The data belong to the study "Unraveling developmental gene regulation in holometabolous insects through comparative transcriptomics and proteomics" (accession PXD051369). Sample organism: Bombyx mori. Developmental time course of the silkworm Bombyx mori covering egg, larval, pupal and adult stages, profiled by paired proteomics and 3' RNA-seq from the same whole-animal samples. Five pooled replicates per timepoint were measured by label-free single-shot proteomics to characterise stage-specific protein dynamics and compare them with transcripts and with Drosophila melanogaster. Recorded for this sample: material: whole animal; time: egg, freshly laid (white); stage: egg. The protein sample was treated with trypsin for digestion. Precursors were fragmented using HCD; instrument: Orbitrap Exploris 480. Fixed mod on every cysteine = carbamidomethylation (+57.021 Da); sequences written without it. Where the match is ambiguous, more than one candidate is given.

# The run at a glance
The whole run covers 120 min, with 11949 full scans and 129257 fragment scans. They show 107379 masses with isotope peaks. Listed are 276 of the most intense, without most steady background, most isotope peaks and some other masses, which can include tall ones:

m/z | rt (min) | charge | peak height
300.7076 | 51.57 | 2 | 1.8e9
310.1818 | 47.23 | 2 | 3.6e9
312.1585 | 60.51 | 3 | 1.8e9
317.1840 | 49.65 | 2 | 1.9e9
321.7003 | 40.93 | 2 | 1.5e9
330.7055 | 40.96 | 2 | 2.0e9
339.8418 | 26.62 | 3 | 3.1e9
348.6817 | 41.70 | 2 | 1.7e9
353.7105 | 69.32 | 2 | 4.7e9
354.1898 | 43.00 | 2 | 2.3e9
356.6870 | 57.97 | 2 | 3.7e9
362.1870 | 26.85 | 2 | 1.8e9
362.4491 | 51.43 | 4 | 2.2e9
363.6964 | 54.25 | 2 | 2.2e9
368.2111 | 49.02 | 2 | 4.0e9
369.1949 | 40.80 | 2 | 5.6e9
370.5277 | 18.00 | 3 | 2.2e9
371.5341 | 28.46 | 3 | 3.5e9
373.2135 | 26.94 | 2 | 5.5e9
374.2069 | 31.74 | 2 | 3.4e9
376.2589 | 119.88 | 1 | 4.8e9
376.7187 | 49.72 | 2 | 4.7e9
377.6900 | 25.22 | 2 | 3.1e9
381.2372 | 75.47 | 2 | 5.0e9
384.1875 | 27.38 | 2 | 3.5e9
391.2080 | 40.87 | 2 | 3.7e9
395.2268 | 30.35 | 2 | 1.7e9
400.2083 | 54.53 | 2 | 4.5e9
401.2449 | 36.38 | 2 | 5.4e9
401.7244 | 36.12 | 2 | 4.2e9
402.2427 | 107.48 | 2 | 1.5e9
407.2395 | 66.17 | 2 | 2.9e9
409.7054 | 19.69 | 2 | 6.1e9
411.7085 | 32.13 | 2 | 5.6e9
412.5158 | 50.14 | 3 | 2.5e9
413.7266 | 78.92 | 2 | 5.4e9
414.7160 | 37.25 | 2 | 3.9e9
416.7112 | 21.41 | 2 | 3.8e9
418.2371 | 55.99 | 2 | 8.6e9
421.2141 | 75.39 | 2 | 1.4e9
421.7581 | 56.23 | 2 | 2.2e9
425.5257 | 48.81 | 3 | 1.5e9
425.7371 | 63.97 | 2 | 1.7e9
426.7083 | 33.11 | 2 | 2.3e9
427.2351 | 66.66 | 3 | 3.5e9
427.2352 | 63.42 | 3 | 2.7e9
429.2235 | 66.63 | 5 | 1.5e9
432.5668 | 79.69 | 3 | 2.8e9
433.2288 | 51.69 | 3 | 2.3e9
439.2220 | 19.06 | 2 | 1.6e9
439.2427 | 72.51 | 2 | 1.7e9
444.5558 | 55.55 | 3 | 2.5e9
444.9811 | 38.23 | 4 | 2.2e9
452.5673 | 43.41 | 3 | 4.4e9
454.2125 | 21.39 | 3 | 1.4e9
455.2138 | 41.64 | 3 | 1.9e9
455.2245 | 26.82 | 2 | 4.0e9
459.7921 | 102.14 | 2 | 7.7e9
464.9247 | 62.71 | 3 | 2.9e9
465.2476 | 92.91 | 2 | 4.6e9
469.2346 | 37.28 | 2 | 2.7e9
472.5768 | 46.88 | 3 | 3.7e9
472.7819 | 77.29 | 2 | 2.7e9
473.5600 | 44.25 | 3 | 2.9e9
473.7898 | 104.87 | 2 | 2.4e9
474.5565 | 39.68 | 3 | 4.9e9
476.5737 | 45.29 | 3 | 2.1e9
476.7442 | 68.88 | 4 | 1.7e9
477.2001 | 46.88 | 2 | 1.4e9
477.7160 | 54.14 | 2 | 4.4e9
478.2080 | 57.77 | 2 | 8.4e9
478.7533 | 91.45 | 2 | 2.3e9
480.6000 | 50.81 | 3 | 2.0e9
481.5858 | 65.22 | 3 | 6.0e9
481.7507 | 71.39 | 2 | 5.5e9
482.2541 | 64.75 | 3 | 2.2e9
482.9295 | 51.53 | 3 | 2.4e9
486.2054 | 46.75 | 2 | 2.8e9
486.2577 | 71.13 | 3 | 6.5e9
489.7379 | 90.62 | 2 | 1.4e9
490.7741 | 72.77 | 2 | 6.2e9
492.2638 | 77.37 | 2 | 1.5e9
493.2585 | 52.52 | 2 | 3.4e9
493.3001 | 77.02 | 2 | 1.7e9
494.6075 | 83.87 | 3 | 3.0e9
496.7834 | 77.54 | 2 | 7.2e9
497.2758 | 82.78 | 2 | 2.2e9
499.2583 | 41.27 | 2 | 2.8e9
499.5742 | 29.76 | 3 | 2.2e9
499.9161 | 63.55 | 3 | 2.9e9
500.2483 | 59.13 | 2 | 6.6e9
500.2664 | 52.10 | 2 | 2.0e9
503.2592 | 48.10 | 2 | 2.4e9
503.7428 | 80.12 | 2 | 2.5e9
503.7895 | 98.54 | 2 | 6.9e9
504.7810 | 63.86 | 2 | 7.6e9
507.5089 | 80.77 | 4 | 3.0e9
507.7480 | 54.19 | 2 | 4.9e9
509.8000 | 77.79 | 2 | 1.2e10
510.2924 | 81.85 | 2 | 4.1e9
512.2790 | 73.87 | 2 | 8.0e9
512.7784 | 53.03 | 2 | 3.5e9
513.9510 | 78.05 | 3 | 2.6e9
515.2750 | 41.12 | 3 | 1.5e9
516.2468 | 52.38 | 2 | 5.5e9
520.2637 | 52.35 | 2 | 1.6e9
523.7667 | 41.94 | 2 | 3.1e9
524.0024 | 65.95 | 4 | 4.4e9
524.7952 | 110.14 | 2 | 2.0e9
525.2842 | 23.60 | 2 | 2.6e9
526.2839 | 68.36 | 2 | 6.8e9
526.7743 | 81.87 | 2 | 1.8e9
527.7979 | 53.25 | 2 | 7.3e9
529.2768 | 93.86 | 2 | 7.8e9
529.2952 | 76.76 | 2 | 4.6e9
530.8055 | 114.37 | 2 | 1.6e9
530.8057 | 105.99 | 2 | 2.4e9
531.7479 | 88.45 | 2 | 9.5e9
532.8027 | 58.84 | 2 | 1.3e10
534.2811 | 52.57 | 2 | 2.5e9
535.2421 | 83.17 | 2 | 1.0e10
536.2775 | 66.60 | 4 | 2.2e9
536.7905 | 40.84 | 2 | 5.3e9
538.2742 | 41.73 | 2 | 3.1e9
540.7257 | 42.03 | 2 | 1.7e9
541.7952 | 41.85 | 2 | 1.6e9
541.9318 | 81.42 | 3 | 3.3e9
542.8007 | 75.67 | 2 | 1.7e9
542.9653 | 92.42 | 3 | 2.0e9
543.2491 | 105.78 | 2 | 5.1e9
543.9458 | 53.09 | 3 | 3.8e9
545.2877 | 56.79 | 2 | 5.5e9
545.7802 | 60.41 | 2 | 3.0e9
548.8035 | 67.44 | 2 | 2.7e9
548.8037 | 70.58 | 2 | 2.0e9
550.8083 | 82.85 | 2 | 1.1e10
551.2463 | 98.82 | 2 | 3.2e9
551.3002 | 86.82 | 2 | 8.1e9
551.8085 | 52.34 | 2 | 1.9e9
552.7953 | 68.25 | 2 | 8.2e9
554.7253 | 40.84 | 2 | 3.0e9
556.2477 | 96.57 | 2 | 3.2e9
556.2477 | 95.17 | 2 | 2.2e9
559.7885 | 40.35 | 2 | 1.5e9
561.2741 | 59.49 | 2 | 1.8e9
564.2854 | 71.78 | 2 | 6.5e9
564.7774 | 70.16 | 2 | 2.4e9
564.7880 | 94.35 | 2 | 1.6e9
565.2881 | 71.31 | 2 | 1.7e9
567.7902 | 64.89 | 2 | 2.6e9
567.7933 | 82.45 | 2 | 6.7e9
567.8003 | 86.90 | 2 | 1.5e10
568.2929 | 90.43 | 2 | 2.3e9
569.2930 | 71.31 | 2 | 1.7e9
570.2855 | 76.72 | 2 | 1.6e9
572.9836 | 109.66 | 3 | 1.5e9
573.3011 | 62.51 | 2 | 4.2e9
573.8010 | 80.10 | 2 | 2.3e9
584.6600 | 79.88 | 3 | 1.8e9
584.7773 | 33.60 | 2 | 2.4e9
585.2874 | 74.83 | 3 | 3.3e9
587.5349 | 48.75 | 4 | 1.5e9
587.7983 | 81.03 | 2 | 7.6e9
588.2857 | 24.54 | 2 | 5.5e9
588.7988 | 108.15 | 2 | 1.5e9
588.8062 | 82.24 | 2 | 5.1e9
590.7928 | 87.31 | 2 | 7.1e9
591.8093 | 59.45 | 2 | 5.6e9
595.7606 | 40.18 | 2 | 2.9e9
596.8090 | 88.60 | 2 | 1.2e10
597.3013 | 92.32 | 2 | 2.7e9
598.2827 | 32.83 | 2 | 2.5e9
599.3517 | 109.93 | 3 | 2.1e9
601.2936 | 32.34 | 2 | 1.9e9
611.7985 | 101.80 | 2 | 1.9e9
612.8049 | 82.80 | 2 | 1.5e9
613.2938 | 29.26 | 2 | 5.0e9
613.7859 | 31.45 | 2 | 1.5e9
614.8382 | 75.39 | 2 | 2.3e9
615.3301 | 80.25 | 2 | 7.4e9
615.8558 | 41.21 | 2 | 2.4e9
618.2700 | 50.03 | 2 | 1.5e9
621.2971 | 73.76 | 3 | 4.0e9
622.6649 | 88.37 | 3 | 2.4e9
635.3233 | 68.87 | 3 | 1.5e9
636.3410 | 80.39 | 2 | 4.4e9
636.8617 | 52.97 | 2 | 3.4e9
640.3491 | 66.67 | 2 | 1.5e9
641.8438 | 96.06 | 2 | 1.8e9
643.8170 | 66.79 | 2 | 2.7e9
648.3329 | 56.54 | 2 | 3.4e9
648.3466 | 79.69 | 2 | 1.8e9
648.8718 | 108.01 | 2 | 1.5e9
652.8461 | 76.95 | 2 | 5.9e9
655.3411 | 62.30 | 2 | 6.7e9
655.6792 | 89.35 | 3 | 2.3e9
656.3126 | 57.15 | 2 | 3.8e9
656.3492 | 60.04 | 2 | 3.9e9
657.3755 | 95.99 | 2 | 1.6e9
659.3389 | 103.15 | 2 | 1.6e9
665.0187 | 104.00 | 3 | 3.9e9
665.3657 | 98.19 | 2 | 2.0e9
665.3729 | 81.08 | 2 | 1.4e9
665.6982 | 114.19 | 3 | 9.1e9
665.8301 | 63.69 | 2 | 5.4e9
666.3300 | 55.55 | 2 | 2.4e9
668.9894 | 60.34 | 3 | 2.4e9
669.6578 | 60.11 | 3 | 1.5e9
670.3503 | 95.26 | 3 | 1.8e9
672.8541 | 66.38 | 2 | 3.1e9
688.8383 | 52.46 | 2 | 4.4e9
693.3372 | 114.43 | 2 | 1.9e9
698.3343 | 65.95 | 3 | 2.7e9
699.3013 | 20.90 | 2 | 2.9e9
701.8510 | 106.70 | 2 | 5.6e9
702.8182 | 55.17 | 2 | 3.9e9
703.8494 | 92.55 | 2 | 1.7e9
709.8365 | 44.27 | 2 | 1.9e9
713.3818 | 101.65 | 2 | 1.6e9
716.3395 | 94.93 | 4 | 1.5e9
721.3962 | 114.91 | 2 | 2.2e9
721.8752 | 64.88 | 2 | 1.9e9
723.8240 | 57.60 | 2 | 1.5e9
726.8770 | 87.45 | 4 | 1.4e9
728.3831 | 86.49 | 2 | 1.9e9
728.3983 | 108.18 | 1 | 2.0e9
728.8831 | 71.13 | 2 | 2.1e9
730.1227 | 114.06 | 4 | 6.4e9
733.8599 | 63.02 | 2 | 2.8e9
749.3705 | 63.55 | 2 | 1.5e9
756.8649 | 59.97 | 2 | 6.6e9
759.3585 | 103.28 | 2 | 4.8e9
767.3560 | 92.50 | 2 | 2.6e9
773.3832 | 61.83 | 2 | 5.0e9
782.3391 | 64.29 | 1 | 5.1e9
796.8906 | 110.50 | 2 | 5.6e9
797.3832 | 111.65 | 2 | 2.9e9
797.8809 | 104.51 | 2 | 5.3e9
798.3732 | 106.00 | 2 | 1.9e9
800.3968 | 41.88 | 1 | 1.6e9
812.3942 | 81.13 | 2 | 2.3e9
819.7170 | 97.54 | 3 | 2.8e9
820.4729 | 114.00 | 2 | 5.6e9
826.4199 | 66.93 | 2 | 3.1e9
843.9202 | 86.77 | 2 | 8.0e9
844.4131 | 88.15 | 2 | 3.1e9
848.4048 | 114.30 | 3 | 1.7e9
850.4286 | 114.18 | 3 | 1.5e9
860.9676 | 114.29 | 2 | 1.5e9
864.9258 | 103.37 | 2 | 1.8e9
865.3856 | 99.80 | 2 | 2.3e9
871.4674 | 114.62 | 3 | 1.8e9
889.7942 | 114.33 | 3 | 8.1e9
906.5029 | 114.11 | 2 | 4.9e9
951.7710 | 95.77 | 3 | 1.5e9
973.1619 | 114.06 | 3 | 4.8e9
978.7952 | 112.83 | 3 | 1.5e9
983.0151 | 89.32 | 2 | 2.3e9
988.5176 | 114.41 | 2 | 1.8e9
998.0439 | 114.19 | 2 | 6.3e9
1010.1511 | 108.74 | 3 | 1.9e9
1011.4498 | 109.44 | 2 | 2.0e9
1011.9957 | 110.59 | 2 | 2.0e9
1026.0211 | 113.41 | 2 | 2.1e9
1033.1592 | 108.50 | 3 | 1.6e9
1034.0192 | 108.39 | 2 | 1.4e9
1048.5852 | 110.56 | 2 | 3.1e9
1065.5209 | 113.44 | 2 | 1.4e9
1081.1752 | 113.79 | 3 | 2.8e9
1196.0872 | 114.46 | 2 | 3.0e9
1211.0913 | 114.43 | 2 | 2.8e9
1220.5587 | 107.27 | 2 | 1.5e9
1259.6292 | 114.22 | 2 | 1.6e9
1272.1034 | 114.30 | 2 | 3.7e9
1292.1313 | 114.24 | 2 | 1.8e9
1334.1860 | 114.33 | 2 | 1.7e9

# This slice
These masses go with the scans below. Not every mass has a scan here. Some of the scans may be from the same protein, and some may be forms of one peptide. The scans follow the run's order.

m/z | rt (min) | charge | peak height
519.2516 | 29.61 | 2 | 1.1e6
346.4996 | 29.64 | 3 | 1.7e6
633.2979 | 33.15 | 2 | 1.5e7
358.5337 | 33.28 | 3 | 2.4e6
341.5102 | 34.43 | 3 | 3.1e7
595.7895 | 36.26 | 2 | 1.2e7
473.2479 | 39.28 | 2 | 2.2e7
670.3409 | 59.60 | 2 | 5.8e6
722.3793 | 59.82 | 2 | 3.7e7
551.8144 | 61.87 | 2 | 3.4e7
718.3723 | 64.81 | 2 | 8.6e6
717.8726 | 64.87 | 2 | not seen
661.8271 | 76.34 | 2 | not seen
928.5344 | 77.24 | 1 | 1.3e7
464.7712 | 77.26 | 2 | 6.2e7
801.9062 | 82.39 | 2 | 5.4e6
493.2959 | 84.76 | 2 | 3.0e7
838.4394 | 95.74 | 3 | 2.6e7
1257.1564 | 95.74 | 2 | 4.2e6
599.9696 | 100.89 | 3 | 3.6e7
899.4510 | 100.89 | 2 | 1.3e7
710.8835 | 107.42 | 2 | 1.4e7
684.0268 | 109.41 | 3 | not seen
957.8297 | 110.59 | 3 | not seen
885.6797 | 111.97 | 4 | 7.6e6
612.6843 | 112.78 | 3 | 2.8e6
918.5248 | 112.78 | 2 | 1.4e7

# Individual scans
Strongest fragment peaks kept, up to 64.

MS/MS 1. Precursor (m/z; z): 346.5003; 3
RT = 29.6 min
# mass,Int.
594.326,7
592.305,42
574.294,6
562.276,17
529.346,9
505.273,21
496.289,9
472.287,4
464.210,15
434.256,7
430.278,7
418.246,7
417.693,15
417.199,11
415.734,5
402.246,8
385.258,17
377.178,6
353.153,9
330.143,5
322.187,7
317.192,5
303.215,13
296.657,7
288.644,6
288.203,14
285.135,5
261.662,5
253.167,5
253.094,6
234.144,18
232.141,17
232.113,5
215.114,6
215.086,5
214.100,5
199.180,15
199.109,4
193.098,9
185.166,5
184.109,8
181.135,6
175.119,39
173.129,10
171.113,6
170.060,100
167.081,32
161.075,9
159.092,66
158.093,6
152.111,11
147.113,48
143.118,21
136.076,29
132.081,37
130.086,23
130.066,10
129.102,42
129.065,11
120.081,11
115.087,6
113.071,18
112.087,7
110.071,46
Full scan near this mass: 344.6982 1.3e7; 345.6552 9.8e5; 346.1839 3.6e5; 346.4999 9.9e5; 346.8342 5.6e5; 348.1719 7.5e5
Suggested sequence: WQMSSDRK
How sure: 99%
Protein: Enolase-phosphatase E1 (A0A8R2R8M9)
Peak annotations: 112.087 (imm R-NH3), 129.102 (y1-H2O), 130.086 (y1-NH3), 147.113 (y1), 152.111 (y2^2), 159.092 (imm W), 296.657 (y5^2), 303.215 (y2), 417.199 (y7-H2O^2), 417.693 (y7-NH3^2), 505.273 (y4), 574.294 (y5-H2O), 592.305 (y5)

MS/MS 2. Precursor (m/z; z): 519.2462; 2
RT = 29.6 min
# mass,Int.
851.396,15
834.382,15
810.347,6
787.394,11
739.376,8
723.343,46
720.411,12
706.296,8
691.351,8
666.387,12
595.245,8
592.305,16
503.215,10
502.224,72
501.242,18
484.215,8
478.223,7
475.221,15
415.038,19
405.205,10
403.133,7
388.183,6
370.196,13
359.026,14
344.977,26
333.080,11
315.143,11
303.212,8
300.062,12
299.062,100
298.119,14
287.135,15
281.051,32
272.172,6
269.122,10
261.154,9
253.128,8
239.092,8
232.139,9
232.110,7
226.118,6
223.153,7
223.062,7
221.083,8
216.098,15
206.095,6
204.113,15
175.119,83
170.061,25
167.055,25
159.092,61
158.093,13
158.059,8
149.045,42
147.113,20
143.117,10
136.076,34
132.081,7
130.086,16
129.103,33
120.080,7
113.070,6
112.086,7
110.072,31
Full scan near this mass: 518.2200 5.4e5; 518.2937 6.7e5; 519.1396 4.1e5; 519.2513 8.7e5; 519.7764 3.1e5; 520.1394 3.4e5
Same neutral mass as scan 1, at another charge and at about the same time. Shared peaks include scan 1's y1, y2 and y5.
Suggested sequence: WQMSSDRK
How sure: 99%
Protein: Enolase-phosphatase E1 (A0A8R2R8M9)
Peak annotations: 112.086 (imm R-NH3), 129.103 (y1-H2O), 130.086 (y1-NH3), 147.113 (y1), 159.092 (imm W), 298.119 (b2-NH3), 303.212 (y2), 315.143 (b2), 592.305 (y5), 723.343 (y6), 834.382 (y7-NH3), 851.396 (y7)

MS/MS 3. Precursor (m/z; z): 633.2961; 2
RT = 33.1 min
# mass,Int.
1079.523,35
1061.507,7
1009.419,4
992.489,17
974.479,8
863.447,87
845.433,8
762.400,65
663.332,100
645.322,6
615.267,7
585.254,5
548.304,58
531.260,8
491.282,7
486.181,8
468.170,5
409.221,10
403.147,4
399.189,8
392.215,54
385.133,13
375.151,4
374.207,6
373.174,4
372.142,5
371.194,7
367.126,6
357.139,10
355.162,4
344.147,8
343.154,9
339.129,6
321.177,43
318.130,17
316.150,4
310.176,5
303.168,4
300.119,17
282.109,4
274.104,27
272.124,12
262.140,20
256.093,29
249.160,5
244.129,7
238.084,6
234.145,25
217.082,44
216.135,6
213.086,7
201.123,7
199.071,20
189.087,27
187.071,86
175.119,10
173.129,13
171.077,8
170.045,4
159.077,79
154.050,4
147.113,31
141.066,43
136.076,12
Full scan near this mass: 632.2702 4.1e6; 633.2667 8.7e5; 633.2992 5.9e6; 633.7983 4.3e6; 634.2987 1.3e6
Suggested sequence: GESETVDGVASSK
How sure: 99%
Protein: Enolase-phosphatase E1 (A0A8R2R8M9)
Peak annotations: 147.113 (y1), 159.077 (a2), 173.129 (internal-TV-CO), 187.071 (b2), 189.087 (internal-ES-CO), 199.071 (internal-ES-H2O), 201.123 (internal-TV), 216.135 (y2-H2O), 217.082 (internal-ES), 234.145 (y2), 256.093 (b3-H2O), 272.124 (internal-VDG), 274.104 (b3), 300.119 (internal-SET-H2O), 303.168 (y3-H2O), 316.150 (internal-TVD), 318.130 (internal-SET), 321.177 (y3), 371.194 (internal-VDGV), 373.174 (internal-TVDG), 374.207 (y4-H2O), 375.151 (a4), 385.133 (b4-H2O), 392.215 (y4), 403.147 (b4), 486.181 (b5-H2O), 491.282 (y5), 531.260 (y11-H2O^2), 548.304 (y6), 585.254 (b6-H2O), 645.322 (y7-H2O), 663.332 (y7), 762.400 (y8), 845.433 (y9-H2O), 863.447 (y9), 974.479 (y10-H2O), 992.489 (y10), 1061.507 (y11-H2O), 1079.523 (y11)

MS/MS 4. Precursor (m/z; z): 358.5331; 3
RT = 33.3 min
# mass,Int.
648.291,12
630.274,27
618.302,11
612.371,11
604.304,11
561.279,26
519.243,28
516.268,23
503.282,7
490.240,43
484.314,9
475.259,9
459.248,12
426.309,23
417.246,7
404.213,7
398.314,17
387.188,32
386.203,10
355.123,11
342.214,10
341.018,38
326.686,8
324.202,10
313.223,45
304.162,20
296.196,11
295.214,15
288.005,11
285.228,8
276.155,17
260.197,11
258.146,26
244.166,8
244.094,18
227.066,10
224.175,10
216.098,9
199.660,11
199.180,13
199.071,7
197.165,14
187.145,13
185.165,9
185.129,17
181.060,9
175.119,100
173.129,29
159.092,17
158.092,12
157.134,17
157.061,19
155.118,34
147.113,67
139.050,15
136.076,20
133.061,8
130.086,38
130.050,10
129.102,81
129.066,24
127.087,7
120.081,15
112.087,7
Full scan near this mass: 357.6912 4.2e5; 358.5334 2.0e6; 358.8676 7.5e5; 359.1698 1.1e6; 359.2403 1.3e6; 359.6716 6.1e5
Suggested sequence: KLAIEDQEK
How sure: 99%
Protein: Enolase-phosphatase E1 (A0A8R2R8M9)
Peak annotations: 129.102 (y1-H2O), 130.086 (y1-NH3), 147.113 (y1), 224.175 (b2-H2O), 258.146 (y2-H2O), 276.155 (y2), 285.228 (a3), 295.214 (b3-H2O), 296.196 (b3-NH3), 313.223 (b3), 326.686 (b6-H2O^2), 386.203 (y3-H2O), 387.188 (y3-NH3), 398.314 (a4), 404.213 (y3), 426.309 (b4), 519.243 (y4), 630.274 (y5-H2O), 648.291 (y5)

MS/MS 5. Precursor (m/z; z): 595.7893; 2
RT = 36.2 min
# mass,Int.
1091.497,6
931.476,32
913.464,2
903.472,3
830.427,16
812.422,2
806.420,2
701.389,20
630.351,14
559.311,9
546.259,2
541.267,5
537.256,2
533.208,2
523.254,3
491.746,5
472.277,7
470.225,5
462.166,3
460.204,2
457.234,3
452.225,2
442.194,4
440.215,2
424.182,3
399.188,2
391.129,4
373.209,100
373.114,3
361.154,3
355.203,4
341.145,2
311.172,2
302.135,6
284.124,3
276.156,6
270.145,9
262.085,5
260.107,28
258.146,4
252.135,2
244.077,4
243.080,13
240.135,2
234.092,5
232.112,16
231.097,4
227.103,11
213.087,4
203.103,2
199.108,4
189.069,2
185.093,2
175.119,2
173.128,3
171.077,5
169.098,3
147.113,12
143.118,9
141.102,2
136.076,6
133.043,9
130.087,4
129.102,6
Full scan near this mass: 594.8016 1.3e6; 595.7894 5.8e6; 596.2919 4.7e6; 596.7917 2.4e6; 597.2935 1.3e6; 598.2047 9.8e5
Suggested sequence: VCTEAASVPEK
How sure: 99%
Protein: Enolase-phosphatase E1 (A0A8R2R8M9)
Peak annotations: 129.102 (y1-H2O), 130.087 (y1-NH3), 133.043 (imm C(cam)), 147.113 (y1), 199.108 (internal-PE-CO), 203.103 (internal-TE-CO), 213.087 (internal-TE-H2O), 227.103 (internal-PE), 231.097 (internal-TE), 232.112 (a2), 234.092 (internal-CT-CO), 244.077 (internal-CT-H2O), 258.146 (y2-H2O), 260.107 (b2), 262.085 (internal-CT), 276.156 (y2), 284.124 (internal-TEA-H2O), 302.135 (internal-TEA), 355.203 (y3-H2O), 361.154 (b3), 373.209 (y3), 391.129 (internal-CTE), 457.234 (y9-H2O^2), 462.166 (internal-CTEA), 472.277 (y4), 537.256 (y10-H2O^2), 546.259 (y10^2), 559.311 (y5), 630.351 (y6), 701.389 (y7), 812.422 (y8-H2O), 830.427 (y8), 913.464 (y9-H2O), 931.476 (y9), 1091.497 (y10)

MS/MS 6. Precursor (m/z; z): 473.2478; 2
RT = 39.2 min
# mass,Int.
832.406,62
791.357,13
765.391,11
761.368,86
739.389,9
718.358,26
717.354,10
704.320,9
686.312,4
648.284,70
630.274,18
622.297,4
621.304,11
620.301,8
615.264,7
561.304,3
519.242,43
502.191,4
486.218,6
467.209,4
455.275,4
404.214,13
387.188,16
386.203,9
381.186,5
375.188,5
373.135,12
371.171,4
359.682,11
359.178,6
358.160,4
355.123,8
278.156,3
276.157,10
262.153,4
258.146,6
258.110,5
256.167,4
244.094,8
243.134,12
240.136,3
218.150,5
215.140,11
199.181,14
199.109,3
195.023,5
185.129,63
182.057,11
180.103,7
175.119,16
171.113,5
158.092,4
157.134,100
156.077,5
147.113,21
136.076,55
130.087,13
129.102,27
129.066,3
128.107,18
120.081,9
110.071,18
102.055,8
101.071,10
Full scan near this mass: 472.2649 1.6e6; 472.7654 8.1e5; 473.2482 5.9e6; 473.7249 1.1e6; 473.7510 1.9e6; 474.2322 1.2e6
Compared with scan 4, the neutral mass is about 128.10 Da lighter. Shared peaks include scan 4's y1, y2, y3, y4 and y5. Shifted by that mass: that scan's b3 to 185.129 (b2 here).
Suggested sequence: LAIEDQEK
How sure: 99%
Protein: Enolase-phosphatase E1 (A0A8R2R8M9)
Peak annotations: 101.071 (imm Q), 102.055 (imm E), 129.102 (y1-H2O), 130.087 (y1-NH3), 147.113 (y1), 157.134 (a2), 185.129 (b2), 215.140 (internal-IE-CO), 243.134 (internal-IE), 244.094 (internal-DQ), 258.110 (internal-QE), 258.146 (y2-H2O), 276.157 (y2), 355.123 (internal-EDQ-H2O), 358.160 (internal-IED), 373.135 (internal-EDQ), 381.186 (y6^2), 386.203 (y3-H2O), 387.188 (y3-NH3), 404.214 (y3), 486.218 (internal-IEDQ), 519.242 (y4), 630.274 (y5-H2O), 648.284 (y5), 761.368 (y6), 832.406 (y7)

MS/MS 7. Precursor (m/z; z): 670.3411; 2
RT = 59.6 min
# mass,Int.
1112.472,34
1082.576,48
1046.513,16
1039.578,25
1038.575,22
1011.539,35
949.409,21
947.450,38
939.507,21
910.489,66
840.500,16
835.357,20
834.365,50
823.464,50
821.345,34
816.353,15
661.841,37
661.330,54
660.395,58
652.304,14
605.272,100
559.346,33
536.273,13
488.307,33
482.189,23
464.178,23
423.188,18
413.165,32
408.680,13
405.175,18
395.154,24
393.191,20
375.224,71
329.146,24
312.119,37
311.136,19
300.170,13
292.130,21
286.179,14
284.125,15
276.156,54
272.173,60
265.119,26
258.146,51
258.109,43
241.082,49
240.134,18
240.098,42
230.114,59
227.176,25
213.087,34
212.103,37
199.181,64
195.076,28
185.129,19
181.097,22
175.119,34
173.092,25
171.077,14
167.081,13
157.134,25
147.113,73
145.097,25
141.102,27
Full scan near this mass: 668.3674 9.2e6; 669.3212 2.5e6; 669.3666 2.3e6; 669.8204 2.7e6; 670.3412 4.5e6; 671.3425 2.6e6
Suggested sequence: QEATSYTAIVEK
How sure: 99%
Protein: Enolase-phosphatase E1 (A0A8R2R8M9)
Peak annotations: 145.097 (internal-AT-CO), 147.113 (y1), 157.134 (internal-AI-CO), 173.092 (internal-AT), 185.129 (internal-AI), 230.114 (a2), 240.098 (b2-H2O), 241.082 (b2-NH3), 258.109 (b2), 258.146 (y2-H2O), 265.119 (internal-YT), 276.156 (y2), 286.179 (internal-TAI), 311.136 (b3-H2O), 312.119 (b3-NH3), 329.146 (b3), 375.224 (y3), 413.165 (b4-NH3), 423.188 (internal-ATSY), 488.307 (y4), 559.346 (y5), 660.395 (y6), 661.330 (precursor-H2O^2), 823.464 (y7), 834.365 (b8-H2O), 910.489 (y8), 947.450 (b9-H2O), 1011.539 (y9), 1046.513 (b10-H2O), 1082.576 (y10)
Further peaks fit a co-eluting peptide: LIYQTDPDMSR [z=2] - 175.119 (y1), 227.176 (b2), 393.191 (y3), 605.272 (y5), 821.345 (y7), 949.409 (y8), 1112.472 (y9)

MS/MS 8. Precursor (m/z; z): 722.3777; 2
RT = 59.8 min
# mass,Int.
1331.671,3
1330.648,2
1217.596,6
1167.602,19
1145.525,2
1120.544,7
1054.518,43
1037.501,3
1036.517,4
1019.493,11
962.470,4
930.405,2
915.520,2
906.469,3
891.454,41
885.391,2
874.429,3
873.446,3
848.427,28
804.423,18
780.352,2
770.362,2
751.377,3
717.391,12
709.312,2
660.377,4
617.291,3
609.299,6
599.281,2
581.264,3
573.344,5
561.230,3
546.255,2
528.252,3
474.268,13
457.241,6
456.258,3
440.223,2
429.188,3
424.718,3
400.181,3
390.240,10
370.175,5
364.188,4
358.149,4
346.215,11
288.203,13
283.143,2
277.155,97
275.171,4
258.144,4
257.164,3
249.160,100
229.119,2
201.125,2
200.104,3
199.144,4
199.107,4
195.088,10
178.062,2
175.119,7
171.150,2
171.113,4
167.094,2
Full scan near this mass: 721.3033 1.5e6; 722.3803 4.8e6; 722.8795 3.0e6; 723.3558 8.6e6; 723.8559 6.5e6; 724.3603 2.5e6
Suggested sequence: IYIYSSGSVQAQK
How sure: 99%
Protein: Enolase-phosphatase E1 (A0A8R2R8M9)
Peak annotations: 200.104 (internal-QA), 249.160 (a2), 258.144 (y2-NH3), 275.171 (y2), 277.155 (b2), 364.188 (internal-IYS), 390.240 (b3), 456.258 (y4-H2O), 457.241 (y4-NH3), 474.268 (y4), 717.391 (y7), 804.423 (y8), 873.446 (y9-H2O), 874.429 (y9-NH3), 891.454 (y9), 1036.517 (y10-H2O), 1037.501 (y10-NH3), 1054.518 (y10), 1167.602 (y11)
Further peaks fit a co-eluting peptide: IDPTGNPGQYDIR [z=2] - 175.119 (y1), 229.119 (b2), 288.203 (y2), 751.377 (y6), 848.427 (y7), 962.470 (y8), 1019.493 (y9), 1120.544 (y10), 1217.596 (y11)

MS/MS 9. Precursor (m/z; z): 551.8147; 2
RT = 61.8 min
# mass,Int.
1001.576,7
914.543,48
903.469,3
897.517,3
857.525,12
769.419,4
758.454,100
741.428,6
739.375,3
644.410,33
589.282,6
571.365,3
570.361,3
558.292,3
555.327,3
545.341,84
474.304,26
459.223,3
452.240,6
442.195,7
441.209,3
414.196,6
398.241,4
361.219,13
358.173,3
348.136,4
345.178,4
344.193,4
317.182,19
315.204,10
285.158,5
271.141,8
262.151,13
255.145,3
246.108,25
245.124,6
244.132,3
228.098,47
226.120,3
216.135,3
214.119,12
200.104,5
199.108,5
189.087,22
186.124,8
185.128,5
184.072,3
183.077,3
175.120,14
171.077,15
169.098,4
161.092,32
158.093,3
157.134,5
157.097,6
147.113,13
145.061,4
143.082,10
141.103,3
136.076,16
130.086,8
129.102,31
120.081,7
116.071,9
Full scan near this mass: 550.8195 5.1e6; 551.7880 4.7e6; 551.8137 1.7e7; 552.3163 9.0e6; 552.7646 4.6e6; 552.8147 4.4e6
Suggested sequence: TSGVNVALVSR
How sure: 99%
Protein: Enolase-phosphatase E1 (A0A8R2R8M9)
Peak annotations: 129.102 (internal-GV-CO), 145.061 (internal-SG), 157.097 (internal-GV), 157.134 (internal-AL-CO), 158.093 (y1-NH3), 161.092 (a2), 171.077 (b2-H2O), 175.120 (y1), 185.128 (internal-AL), 186.124 (internal-VN-CO), 189.087 (b2), 214.119 (internal-VN), 226.120 (internal-SGV-H2O), 228.098 (b3-H2O), 244.132 (internal-SGV), 245.124 (y2-NH3), 246.108 (b3), 262.151 (y2), 271.141 (internal-GVN), 285.158 (internal-NVA), 317.182 (a4), 344.193 (y3-NH3), 345.178 (b4), 358.173 (internal-SGVN), 361.219 (y3), 398.241 (internal-NVAL), 441.209 (b5-H2O), 442.195 (b5-NH3), 459.223 (b5), 474.304 (y4), 545.341 (y5), 558.292 (b6), 644.410 (y6), 741.428 (y7-NH3), 758.454 (y7), 857.525 (y8), 897.517 (y9-NH3), 914.543 (y9), 1001.576 (y10)

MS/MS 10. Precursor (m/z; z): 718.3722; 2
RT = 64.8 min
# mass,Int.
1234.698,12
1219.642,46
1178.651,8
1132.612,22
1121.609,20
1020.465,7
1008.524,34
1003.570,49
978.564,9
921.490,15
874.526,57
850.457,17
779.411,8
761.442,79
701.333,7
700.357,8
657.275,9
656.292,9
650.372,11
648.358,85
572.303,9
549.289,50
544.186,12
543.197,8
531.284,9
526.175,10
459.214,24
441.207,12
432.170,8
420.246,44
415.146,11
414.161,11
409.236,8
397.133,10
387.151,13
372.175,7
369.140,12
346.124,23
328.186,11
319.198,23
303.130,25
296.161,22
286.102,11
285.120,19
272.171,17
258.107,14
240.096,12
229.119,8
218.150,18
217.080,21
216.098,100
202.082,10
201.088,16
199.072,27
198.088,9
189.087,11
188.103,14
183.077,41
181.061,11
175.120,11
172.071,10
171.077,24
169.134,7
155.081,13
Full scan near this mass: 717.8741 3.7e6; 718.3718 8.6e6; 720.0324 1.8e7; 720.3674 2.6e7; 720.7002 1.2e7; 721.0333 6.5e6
Suggested sequence: TNSEELIVETTAK at M+1
How sure: 99%
Protein: Enolase-phosphatase E1 (A0A8R2R8M9)
Peak annotations: 188.103 (a2), 189.087 (internal-SE-CO), 198.088 (b2-H2O), 199.072 (b2-NH3), 202.082 (internal-NS), 216.098 (b2), 217.080 (internal-SE), 218.150 (y2), 229.119 (internal-VE), 285.120 (b3-H2O), 286.102 (b3-NH3), 303.130 (b3), 319.198 (y3), 346.124 (internal-SEE), 372.175 (internal-EEL), 414.161 (b4-H2O), 415.146 (b4-NH3), 420.246 (y4), 432.170 (b4), 531.284 (y5-H2O), 544.186 (b5-NH3), 549.289 (y5), 648.358 (y6), 656.292 (b6-H2O), 657.275 (b6-NH3), 761.442 (y7), 874.526 (y8), 1003.570 (y9), 1132.612 (y10), 1219.642 (y11)

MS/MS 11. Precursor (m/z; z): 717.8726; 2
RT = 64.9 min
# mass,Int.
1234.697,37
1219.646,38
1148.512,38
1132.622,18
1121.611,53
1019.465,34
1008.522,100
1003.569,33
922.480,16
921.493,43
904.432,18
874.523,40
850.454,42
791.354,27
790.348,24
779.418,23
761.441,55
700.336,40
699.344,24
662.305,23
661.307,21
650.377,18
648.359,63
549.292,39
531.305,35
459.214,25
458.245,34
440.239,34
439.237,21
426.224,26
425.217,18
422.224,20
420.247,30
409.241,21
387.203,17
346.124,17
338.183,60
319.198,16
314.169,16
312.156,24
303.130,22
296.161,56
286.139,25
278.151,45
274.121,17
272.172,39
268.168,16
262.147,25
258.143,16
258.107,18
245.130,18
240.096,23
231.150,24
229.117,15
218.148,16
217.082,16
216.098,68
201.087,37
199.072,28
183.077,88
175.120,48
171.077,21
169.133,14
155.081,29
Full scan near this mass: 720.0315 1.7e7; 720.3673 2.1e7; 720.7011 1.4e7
Suggested sequence: TNSEELIVETTAK
How sure: 99%
Protein: Enolase-phosphatase E1 (A0A8R2R8M9)
Peak annotations: 199.072 (b2-NH3), 216.098 (b2), 218.148 (y2), 303.130 (b3), 319.198 (y3), 346.124 (internal-SEE), 420.247 (y4), 549.292 (y5), 648.359 (y6), 761.441 (y7), 874.523 (y8), 1003.569 (y9), 1132.622 (y10), 1219.646 (y11)

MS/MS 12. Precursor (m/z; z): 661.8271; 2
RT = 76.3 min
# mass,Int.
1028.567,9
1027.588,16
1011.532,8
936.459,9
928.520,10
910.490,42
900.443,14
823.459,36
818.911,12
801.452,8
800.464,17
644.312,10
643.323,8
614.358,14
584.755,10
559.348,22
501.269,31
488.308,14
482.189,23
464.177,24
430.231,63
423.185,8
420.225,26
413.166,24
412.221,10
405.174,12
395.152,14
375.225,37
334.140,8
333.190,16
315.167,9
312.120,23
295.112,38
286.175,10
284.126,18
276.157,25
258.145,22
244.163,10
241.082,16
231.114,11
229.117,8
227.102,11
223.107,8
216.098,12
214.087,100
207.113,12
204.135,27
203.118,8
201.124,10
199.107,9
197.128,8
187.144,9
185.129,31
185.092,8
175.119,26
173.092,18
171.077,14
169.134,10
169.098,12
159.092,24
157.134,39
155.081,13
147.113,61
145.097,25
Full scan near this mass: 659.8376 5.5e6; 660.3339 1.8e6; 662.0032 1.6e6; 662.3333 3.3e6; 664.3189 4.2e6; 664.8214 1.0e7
Against scan 7, this peptide measures about 17.03 Da lighter. Shared peaks include scan 7's y1, y2, y3, y4, y5, y7, y8 and y9. Shifted by that mass: that scan's b2 to 241.082, b3 to 312.120.
Suggested sequence: (pyro)-QEATSYTAIVEK
How sure: 99%
Protein: Enolase-phosphatase E1 (A0A8R2R8M9)
Peak annotations: 147.113 (y1), 241.082 (b2), 258.145 (y2-H2O), 276.157 (y2), 284.126 (a3), 286.175 (internal-TAI), 312.120 (b3), 375.225 (y3), 395.152 (b4-H2O), 413.166 (b4), 423.185 (internal-ATSY), 482.189 (b5-H2O), 488.308 (y4), 559.348 (y5), 823.459 (y7), 910.490 (y8), 1011.532 (y9)

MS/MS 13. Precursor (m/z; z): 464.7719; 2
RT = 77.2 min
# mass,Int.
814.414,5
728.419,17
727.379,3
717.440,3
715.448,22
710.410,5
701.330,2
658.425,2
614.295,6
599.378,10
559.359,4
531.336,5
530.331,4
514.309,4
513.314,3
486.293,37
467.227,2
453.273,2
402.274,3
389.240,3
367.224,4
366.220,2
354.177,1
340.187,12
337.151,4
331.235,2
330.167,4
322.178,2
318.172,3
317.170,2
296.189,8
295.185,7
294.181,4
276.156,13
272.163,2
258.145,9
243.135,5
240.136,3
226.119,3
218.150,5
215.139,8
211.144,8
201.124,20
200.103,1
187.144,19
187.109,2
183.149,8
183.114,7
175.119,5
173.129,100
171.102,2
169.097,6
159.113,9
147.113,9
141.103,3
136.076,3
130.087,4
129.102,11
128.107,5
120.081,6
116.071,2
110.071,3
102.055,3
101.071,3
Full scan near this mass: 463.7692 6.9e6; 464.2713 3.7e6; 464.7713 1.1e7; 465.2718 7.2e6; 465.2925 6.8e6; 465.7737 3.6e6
Suggested sequence: SLELPIEK
How sure: 99%
Protein: Enolase-phosphatase E1 (A0A8R2R8M9)
Peak annotations: 102.055 (imm E), 129.102 (y1-H2O), 130.087 (y1-NH3), 147.113 (y1), 173.129 (a2), 183.114 (b2-H2O), 183.149 (internal-LP-CO), 201.124 (b2), 211.144 (internal-LP), 243.135 (internal-LE), 258.145 (y2-H2O), 276.156 (y2), 322.178 (internal-ELP-H2O), 330.167 (b3), 340.187 (internal-ELP), 389.240 (y3), 453.273 (internal-LELP), 486.293 (y4), 599.378 (y5), 710.410 (y6-H2O), 728.419 (y6)
Further peaks fit a co-eluting peptide: TIGVGLITR [z=2] - 175.119 (y1), 215.139 (b2), 272.163 (b3), 559.359 (y5), 658.425 (y6), 715.448 (y7)

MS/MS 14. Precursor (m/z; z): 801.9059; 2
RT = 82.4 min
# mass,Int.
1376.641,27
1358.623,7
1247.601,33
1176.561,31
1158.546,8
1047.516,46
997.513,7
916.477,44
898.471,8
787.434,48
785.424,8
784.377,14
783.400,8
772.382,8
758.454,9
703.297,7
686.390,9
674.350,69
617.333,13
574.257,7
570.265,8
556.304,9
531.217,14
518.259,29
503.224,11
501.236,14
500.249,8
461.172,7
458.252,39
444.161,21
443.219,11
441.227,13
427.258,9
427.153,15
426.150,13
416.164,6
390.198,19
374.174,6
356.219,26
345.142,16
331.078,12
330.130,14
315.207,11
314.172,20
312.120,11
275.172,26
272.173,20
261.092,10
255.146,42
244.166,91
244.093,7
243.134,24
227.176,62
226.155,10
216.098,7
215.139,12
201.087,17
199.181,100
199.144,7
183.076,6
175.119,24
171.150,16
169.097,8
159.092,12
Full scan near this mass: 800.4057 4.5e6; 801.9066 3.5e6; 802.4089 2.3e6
Suggested sequence: ILEAEMELGVQDGAK
How sure: 99%
Protein: Enolase-phosphatase E1 (A0A8R2R8M9)
Peak annotations: 183.076 (internal-EA-H2O), 199.181 (a2), 201.087 (internal-EA), 215.139 (internal-LE-CO), 216.098 (internal-QD-CO), 227.176 (b2), 243.134 (internal-LE), 244.093 (internal-QD), 261.092 (internal-EM), 275.172 (y3), 312.120 (internal-EAE-H2O), 314.172 (internal-LEA), 330.130 (internal-EAE), 356.219 (b3), 374.174 (internal-MEL), 390.198 (y4), 427.258 (b4), 461.172 (internal-EAEM), 500.249 (y5-H2O), 501.236 (y5-NH3), 518.259 (y5), 556.304 (b5), 617.333 (y6), 674.350 (y7), 787.434 (y8), 898.471 (y9-H2O), 916.477 (y9), 1047.516 (y10), 1158.546 (y11-H2O), 1176.561 (y11), 1247.601 (y12), 1358.623 (y13-H2O), 1376.641 (y13)

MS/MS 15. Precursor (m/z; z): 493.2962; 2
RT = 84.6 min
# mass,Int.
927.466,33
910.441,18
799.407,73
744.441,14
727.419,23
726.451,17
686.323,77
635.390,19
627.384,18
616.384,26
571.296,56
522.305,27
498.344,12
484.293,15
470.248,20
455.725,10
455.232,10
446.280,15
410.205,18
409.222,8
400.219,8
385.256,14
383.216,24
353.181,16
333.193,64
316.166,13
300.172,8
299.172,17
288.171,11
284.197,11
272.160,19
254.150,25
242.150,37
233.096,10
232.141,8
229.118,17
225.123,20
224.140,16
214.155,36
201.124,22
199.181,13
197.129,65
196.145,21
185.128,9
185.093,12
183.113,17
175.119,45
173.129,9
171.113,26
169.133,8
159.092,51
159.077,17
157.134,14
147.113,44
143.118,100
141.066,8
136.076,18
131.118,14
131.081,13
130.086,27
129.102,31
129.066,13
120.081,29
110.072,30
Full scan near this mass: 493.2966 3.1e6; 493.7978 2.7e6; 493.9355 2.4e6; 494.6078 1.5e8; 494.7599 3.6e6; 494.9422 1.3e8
Suggested sequence: QLQGLIWK
How sure: 99%
Protein: Enolase-phosphatase E1 (A0A8R2R8M9)
Peak annotations: 129.102 (y1-H2O), 130.086 (y1-NH3), 147.113 (y1), 159.092 (imm W), 214.155 (a2), 224.140 (b2-H2O), 225.123 (b2-NH3), 242.150 (b2), 284.197 (internal-GLI), 299.172 (internal-LQG), 316.166 (y2-NH3), 333.193 (y2), 353.181 (b3-NH3), 409.222 (b4-H2O), 410.205 (b4-NH3), 446.280 (y3), 484.293 (precursor-H2O^2), 522.305 (b5-H2O), 616.384 (y5), 635.390 (b6-H2O), 727.419 (y6-NH3), 744.441 (y6)

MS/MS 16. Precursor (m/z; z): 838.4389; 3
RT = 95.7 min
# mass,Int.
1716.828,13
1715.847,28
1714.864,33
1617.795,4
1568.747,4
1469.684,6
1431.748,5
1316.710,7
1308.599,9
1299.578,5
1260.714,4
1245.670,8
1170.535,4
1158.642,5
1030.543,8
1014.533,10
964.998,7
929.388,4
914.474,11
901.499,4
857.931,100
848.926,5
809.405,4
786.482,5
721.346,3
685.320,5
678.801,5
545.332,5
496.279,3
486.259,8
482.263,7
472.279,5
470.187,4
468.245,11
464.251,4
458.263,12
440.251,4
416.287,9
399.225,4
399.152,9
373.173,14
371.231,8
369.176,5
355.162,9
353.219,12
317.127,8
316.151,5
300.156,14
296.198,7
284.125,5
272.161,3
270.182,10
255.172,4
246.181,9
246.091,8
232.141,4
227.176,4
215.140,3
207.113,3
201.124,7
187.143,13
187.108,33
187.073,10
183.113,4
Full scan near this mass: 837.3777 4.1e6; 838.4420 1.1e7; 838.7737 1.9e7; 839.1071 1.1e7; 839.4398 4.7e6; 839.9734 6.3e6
Suggested sequence: SVEGLVTIPGEDASKEDQIEGLVK
How sure: 99%
Protein: Enolase-phosphatase E1 (A0A8R2R8M9)
Peak annotations: 183.113 (internal-VT-H2O), 187.073 (internal-EG), 187.108 (b2), 187.143 (internal-TI-CO), 201.124 (internal-VT), 215.140 (internal-TI), 246.181 (y2), 270.182 (internal-GLV), 284.125 (internal-PGE), 300.156 (internal-EGL), 316.151 (b3), 355.162 (b4-H2O), 371.231 (internal-GLVT), 373.173 (b4), 399.152 (internal-PGED), 399.225 (internal-VEGL), 416.287 (y4), 458.263 (a5), 468.245 (b5-H2O), 470.187 (internal-PGEDA), 486.259 (b5), 545.332 (y5), 786.482 (y7), 809.405 (y15^2), 848.926 (y16-H2O^2), 857.931 (y16^2), 901.499 (y8), 914.474 (y17^2), 964.998 (y18^2), 1014.533 (y19^2), 1030.543 (y9), 1158.642 (y10), 1245.670 (y11), 1316.710 (y12), 1431.748 (y13), 1617.795 (y15), 1714.864 (y16)

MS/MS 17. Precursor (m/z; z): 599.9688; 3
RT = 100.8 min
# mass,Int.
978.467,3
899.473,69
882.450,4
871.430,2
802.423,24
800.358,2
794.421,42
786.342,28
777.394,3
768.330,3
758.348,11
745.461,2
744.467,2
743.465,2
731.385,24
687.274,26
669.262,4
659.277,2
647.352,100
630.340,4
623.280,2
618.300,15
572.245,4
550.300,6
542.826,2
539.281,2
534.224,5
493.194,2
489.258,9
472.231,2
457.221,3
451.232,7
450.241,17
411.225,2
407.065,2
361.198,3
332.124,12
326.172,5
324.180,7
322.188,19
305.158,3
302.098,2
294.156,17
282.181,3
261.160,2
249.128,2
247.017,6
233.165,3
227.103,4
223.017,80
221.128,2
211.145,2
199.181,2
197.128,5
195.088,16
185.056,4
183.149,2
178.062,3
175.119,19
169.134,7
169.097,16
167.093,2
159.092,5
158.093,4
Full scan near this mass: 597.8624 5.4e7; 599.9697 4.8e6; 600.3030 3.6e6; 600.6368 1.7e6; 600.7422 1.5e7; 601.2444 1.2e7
Suggested sequence: GHVYDDVLPALEQWR
How sure: 99%
Protein: Enolase-phosphatase E1 (A0A8R2R8M9)
Peak annotations: 158.093 (y1-NH3), 159.092 (imm W), 167.093 (a2), 169.097 (internal-PA), 175.119 (y1), 183.149 (internal-LP-CO), 195.088 (b2), 211.145 (internal-LP), 282.181 (internal-LPA), 294.156 (b3), 361.198 (y2), 411.225 (internal-PALE), 450.241 (y7^2), 457.221 (b4), 472.231 (y3-NH3), 489.258 (y3), 493.194 (internal-VYDD), 539.281 (internal-PALEQ), 572.245 (b5), 618.300 (y4), 659.277 (a6), 669.262 (b6-H2O), 687.274 (b6), 731.385 (y5), 758.348 (a7), 768.330 (b7-H2O), 786.342 (b7), 802.423 (y6), 882.450 (y7-NH3), 899.473 (y7), 978.467 (b9-H2O)

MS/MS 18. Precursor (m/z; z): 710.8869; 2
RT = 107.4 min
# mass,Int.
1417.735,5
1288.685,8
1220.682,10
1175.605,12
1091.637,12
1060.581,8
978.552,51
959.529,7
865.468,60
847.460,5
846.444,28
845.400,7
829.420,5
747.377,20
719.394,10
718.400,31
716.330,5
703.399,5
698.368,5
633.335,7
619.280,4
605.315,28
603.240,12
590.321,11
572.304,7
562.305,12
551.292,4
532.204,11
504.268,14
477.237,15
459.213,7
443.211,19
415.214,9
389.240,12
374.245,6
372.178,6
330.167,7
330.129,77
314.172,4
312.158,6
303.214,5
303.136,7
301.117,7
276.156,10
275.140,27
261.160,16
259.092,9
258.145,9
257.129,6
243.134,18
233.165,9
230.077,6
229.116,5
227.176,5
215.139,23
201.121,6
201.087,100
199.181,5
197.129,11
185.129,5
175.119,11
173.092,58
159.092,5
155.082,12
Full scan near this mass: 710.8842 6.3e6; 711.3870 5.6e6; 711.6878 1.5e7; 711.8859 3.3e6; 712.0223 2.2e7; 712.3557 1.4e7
Suggested sequence: AEEILFLTDIEK
How sure: 90%
Protein: Enolase-phosphatase E1 (A0A8R2R8M9)
Peak annotations: 173.092 (a2), 197.129 (internal-LT-H2O), 199.181 (internal-IL-CO), 201.087 (b2), 215.139 (internal-LT), 227.176 (internal-IL), 229.116 (internal-DI), 233.165 (internal-LF-CO), 243.134 (internal-EI), 258.145 (y2-H2O), 259.092 (internal-EE), 261.160 (internal-LF), 276.156 (y2), 312.158 (internal-LTD-H2O), 330.129 (b3), 330.167 (internal-LTD), 372.178 (internal-EEI), 374.245 (internal-ILF), 389.240 (y3), 443.211 (b4), 477.237 (internal-FLTD), 504.268 (y4), 605.315 (y5), 718.400 (y6), 847.460 (y7-H2O), 865.468 (y7), 978.552 (y8), 1091.637 (y9), 1220.682 (y10)

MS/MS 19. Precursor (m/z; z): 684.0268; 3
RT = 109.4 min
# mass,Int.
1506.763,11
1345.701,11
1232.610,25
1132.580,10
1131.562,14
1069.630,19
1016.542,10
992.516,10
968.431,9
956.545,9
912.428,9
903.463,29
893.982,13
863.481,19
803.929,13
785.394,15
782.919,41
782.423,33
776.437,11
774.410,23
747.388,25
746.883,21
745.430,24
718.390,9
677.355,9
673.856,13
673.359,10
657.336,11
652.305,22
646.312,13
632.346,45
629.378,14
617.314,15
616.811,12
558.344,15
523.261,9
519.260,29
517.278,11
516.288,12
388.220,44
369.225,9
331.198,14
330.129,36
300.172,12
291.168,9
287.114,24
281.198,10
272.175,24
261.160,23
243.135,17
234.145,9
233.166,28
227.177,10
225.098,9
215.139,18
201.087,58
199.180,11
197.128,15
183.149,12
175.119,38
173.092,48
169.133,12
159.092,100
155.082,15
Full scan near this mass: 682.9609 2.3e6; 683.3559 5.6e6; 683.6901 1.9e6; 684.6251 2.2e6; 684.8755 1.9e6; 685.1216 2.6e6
Suggested sequence: AEEILFLTDIEKEAEAAR at M+2
How sure: 99%
Protein: Enolase-phosphatase E1 (A0A8R2R8M9)
Peak annotations: 173.092 (a2), 175.119 (y1), 201.087 (b2), 300.172 (y3-NH3), 330.129 (b3), 517.278 (y5), 616.811 (y11^2), 617.314 (y11^2 M+1), 646.312 (y6), 673.359 (y12^2), 673.856 (y12^2 M+1), 677.355 (precursor-H2O^3), 746.883 (y13^2), 747.388 (y13^2 M+1), 774.410 (y7), 903.463 (y8), 1016.542 (y9), 1131.562 (y10), 1232.610 (y11), 1345.701 (y12)

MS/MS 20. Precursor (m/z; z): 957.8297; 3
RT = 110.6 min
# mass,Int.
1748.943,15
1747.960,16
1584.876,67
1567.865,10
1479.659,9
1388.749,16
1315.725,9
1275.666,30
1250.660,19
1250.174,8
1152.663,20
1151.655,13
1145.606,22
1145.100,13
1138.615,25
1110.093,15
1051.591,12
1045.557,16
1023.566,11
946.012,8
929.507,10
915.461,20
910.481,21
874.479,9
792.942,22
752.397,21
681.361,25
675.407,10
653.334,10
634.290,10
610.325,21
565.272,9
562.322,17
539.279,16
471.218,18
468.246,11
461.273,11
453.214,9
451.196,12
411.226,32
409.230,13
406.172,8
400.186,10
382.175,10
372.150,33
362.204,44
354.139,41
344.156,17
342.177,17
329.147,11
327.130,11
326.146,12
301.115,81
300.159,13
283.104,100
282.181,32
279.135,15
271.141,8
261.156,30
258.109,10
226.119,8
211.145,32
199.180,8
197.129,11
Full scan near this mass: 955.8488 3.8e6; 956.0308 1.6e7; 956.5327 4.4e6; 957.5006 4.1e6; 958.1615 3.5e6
Suggested sequence: EGNAPLAEGAAAAYPVLHSFTQLTVTNK at M+1
How sure: 99%
Protein: Enolase-phosphatase E1 (A0A8R2R8M9)
Peak annotations: 197.129 (internal-PV), 211.145 (internal-PL), 258.109 (internal-AEG), 261.156 (y2), 271.141 (internal-GAAA), 282.181 (internal-APL), 283.104 (b3-H2O), 301.115 (b3), 329.147 (internal-AEGA), 344.156 (a4), 354.139 (b4-H2O), 362.204 (y3), 372.150 (b4), 411.226 (internal-PLAE), 451.196 (b5-H2O), 461.273 (y4), 468.246 (internal-PLAEG), 562.322 (y5), 653.334 (b7), 675.407 (y6), 792.942 (y14^2), 874.479 (y15^2), 1051.591 (y9), 1138.615 (y10), 1145.100 (y22^2), 1145.606 (y22^2 M+1), 1250.174 (y24^2), 1275.666 (y11), 1388.749 (y12), 1567.865 (y14-NH3), 1584.876 (y14), 1747.960 (y15)

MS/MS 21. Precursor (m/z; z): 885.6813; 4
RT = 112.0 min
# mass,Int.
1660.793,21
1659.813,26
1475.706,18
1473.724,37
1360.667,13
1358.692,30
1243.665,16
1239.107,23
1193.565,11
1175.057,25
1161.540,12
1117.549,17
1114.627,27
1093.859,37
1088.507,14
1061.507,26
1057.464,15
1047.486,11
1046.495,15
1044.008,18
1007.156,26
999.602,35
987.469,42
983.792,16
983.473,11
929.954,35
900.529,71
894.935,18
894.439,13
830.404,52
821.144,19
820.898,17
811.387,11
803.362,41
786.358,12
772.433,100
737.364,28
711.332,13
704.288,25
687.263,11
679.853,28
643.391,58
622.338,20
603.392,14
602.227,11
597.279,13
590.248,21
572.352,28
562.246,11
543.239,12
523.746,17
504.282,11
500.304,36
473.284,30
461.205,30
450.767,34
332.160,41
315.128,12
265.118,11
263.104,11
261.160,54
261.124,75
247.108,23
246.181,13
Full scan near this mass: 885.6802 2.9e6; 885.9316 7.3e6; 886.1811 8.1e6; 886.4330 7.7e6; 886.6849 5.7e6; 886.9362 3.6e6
Suggested sequence: LFPYAEENVKDFLDAQWDDEDVKEAVNALR
How sure: 99%
Protein: Enolase-phosphatase E1 (A0A8R2R8M9)
Peak annotations: 261.124 (internal-PY), 261.160 (b2), 263.104 (internal-DF), 332.160 (internal-PYA), 450.767 (y8^2), 461.205 (internal-PYAE), 473.284 (y4), 500.304 (y9^2), 504.282 (internal-KDFL), 572.352 (y5), 590.248 (internal-PYAEE), 622.338 (y11^2), 643.391 (y6), 679.853 (y12^2), 704.288 (internal-PYAEEN), 737.364 (y13^2), 772.433 (y7), 830.404 (y14^2), 894.439 (y15^2), 894.935 (y15^2 M+1), 900.529 (y8), 929.954 (y16^2), 983.473 (y25^3), 987.469 (y17^2), 999.602 (y9), 1007.156 (y26^3), 1044.008 (y18^2), 1046.495 (b9-NH3), 1061.507 (y27^3), 1093.859 (y28^3), 1114.627 (y10), 1117.549 (y19^2), 1175.057 (y20^2), 1239.107 (y21^2), 1243.665 (y11), 1358.692 (y12), 1473.724 (y13), 1659.813 (y14)

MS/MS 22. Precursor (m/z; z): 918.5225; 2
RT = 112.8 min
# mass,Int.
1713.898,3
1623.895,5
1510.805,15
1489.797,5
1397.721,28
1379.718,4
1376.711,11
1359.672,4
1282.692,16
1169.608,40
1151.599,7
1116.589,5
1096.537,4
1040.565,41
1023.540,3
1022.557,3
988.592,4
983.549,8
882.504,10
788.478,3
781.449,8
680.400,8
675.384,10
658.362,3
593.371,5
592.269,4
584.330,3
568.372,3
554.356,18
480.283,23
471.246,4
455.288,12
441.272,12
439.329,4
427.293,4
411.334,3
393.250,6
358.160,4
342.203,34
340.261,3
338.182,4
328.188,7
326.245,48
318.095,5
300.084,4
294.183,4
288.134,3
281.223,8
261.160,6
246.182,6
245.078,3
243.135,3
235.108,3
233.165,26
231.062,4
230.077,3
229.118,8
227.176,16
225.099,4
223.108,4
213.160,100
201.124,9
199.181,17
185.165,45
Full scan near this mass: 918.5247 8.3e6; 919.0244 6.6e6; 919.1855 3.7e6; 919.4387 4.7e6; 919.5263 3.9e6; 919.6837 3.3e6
Suggested sequence: VLLLDIEGTTTSISFVK
How sure: 99%
Protein: Enolase-phosphatase E1 (A0A8R2R8M9)
Peak annotations: 185.165 (a2), 199.181 (internal-LL-CO), 201.124 (internal-SI), 213.160 (b2), 227.176 (internal-LL), 229.118 (internal-LD), 235.108 (internal-SF), 243.135 (internal-IE), 246.182 (y2), 326.245 (b3), 340.261 (internal-LLL), 342.203 (internal-LLD), 358.160 (internal-DIE), 393.250 (y3), 411.334 (a4), 439.329 (b4), 455.288 (internal-LLLD), 471.246 (internal-LDIE), 480.283 (y4), 554.356 (b5), 593.371 (y5), 680.400 (y6), 781.449 (y7), 882.504 (y8), 983.549 (y9), 1022.557 (y10-H2O), 1023.540 (y10-NH3), 1040.565 (y10), 1151.599 (y11-H2O), 1169.608 (y11), 1282.692 (y12), 1379.718 (y13-H2O), 1397.721 (y13), 1510.805 (y14), 1623.895 (y15)

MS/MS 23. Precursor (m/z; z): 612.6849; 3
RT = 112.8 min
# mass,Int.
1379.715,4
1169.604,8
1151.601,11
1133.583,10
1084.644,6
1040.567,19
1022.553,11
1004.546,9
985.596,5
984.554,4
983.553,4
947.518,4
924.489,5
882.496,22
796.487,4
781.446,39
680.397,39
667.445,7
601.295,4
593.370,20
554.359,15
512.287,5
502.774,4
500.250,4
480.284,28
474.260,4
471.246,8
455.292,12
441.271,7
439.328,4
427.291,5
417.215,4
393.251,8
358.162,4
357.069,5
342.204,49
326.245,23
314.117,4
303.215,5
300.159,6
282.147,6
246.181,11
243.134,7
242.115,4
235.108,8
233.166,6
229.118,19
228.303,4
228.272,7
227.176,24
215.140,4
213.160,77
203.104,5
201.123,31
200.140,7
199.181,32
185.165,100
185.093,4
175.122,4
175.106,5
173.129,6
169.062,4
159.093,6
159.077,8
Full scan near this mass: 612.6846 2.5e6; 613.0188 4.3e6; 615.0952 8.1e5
Same neutral mass as scan 22, in a different charge state and at about the same time. The peaks in common include that scan's y4, y5, y6, y7, y8, y9, y10 and y11.
Suggested sequence: VLLLDIEGTTTSISFVK
How sure: 99%
Protein: Enolase-phosphatase E1 (A0A8R2R8M9)
Peak annotations: 159.077 (internal-GT), 173.129 (internal-SI-CO), 185.093 (internal-TT-H2O), 185.165 (a2), 199.181 (internal-LL-CO), 201.123 (internal-SI), 203.104 (internal-TT), 213.160 (b2), 215.140 (internal-IE-CO), 227.176 (internal-LL), 229.118 (internal-LD), 235.108 (internal-SF), 243.134 (internal-IE), 246.181 (y2), 282.147 (internal-IEG-H2O), 300.159 (internal-IEG), 326.245 (b3), 342.204 (internal-LLD), 358.162 (internal-DIE), 393.251 (y3), 439.328 (b4), 471.246 (internal-LDIE), 480.284 (y4), 554.359 (b5), 593.370 (y5), 667.445 (b6), 680.397 (y6), 781.446 (y7), 796.487 (b7), 882.496 (y8), 983.553 (y9), 984.554 (y9 M+1), 1022.553 (y10-H2O), 1040.567 (y10), 1151.601 (y11-H2O), 1169.604 (y11), 1379.715 (y13-H2O)

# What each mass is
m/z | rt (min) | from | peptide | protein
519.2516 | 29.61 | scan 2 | WQMSSDRK | Enolase-phosphatase E1 (A0A8R2R8M9)
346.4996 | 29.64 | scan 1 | WQMSSDRK | Enolase-phosphatase E1 (A0A8R2R8M9)
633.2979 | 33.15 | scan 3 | GESETVDGVASSK | Enolase-phosphatase E1 (A0A8R2R8M9)
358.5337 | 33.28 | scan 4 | KLAIEDQEK | Enolase-phosphatase E1 (A0A8R2R8M9)
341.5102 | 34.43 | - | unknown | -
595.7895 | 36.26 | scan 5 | VCTEAASVPEK | Enolase-phosphatase E1 (A0A8R2R8M9)
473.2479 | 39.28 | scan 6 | LAIEDQEK | Enolase-phosphatase E1 (A0A8R2R8M9)
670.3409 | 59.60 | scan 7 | QEATSYTAIVEK | Enolase-phosphatase E1 (A0A8R2R8M9)
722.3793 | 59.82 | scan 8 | IYIYSSGSVQAQK | Enolase-phosphatase E1 (A0A8R2R8M9)
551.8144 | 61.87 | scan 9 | TSGVNVALVSR | Enolase-phosphatase E1 (A0A8R2R8M9)
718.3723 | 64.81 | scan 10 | TNSEELIVETTAK at M+1 | Enolase-phosphatase E1 (A0A8R2R8M9)
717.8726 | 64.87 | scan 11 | TNSEELIVETTAK | Enolase-phosphatase E1 (A0A8R2R8M9)
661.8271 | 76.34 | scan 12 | (pyro)-QEATSYTAIVEK | Enolase-phosphatase E1 (A0A8R2R8M9)
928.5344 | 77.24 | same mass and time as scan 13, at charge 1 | SLELPIEK | Enolase-phosphatase E1 (A0A8R2R8M9)
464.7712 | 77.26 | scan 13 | SLELPIEK | Enolase-phosphatase E1 (A0A8R2R8M9)
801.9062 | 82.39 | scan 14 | ILEAEMELGVQDGAK | Enolase-phosphatase E1 (A0A8R2R8M9)
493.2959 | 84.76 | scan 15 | QLQGLIWK | Enolase-phosphatase E1 (A0A8R2R8M9)
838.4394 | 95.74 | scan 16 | SVEGLVTIPGEDASKEDQIEGLVK | Enolase-phosphatase E1 (A0A8R2R8M9)
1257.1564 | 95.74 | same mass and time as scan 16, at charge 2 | SVEGLVTIPGEDASKEDQIEGLVK | Enolase-phosphatase E1 (A0A8R2R8M9)
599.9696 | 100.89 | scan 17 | GHVYDDVLPALEQWR | Enolase-phosphatase E1 (A0A8R2R8M9)
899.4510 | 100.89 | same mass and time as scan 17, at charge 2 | GHVYDDVLPALEQWR | Enolase-phosphatase E1 (A0A8R2R8M9)
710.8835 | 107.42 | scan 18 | AEEILFLTDIEK | Enolase-phosphatase E1 (A0A8R2R8M9)
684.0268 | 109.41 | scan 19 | AEEILFLTDIEKEAEAAR at M+2 | Enolase-phosphatase E1 (A0A8R2R8M9)
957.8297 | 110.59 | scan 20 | EGNAPLAEGAAAAYPVLHSFTQLTVTNK at M+1 | Enolase-phosphatase E1 (A0A8R2R8M9)
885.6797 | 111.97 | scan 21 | LFPYAEENVKDFLDAQWDDEDVKEAVNALR | Enolase-phosphatase E1 (A0A8R2R8M9)
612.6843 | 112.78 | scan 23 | VLLLDIEGTTTSISFVK | Enolase-phosphatase E1 (A0A8R2R8M9)
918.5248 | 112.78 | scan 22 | VLLLDIEGTTTSISFVK | Enolase-phosphatase E1 (A0A8R2R8M9)

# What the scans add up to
- Scans 1, 2, 3, 4, 5, 6, 7, 8, 9, 10, 11, 12, 13, 14, 15, 16, 17, 18, 19, 20, 21, 22 and 23: 19 peptides of Enolase-phosphatase E1 (A0A8R2R8M9). These scans cover residues 1442-1458, 1461-1523, 1527-1534, 1540-1547, 1557-1571, 1578-1590, 1617-1628, 1633-1689, 1713-1725, 1813-1831 and 1931-1958 of its 2232 residues.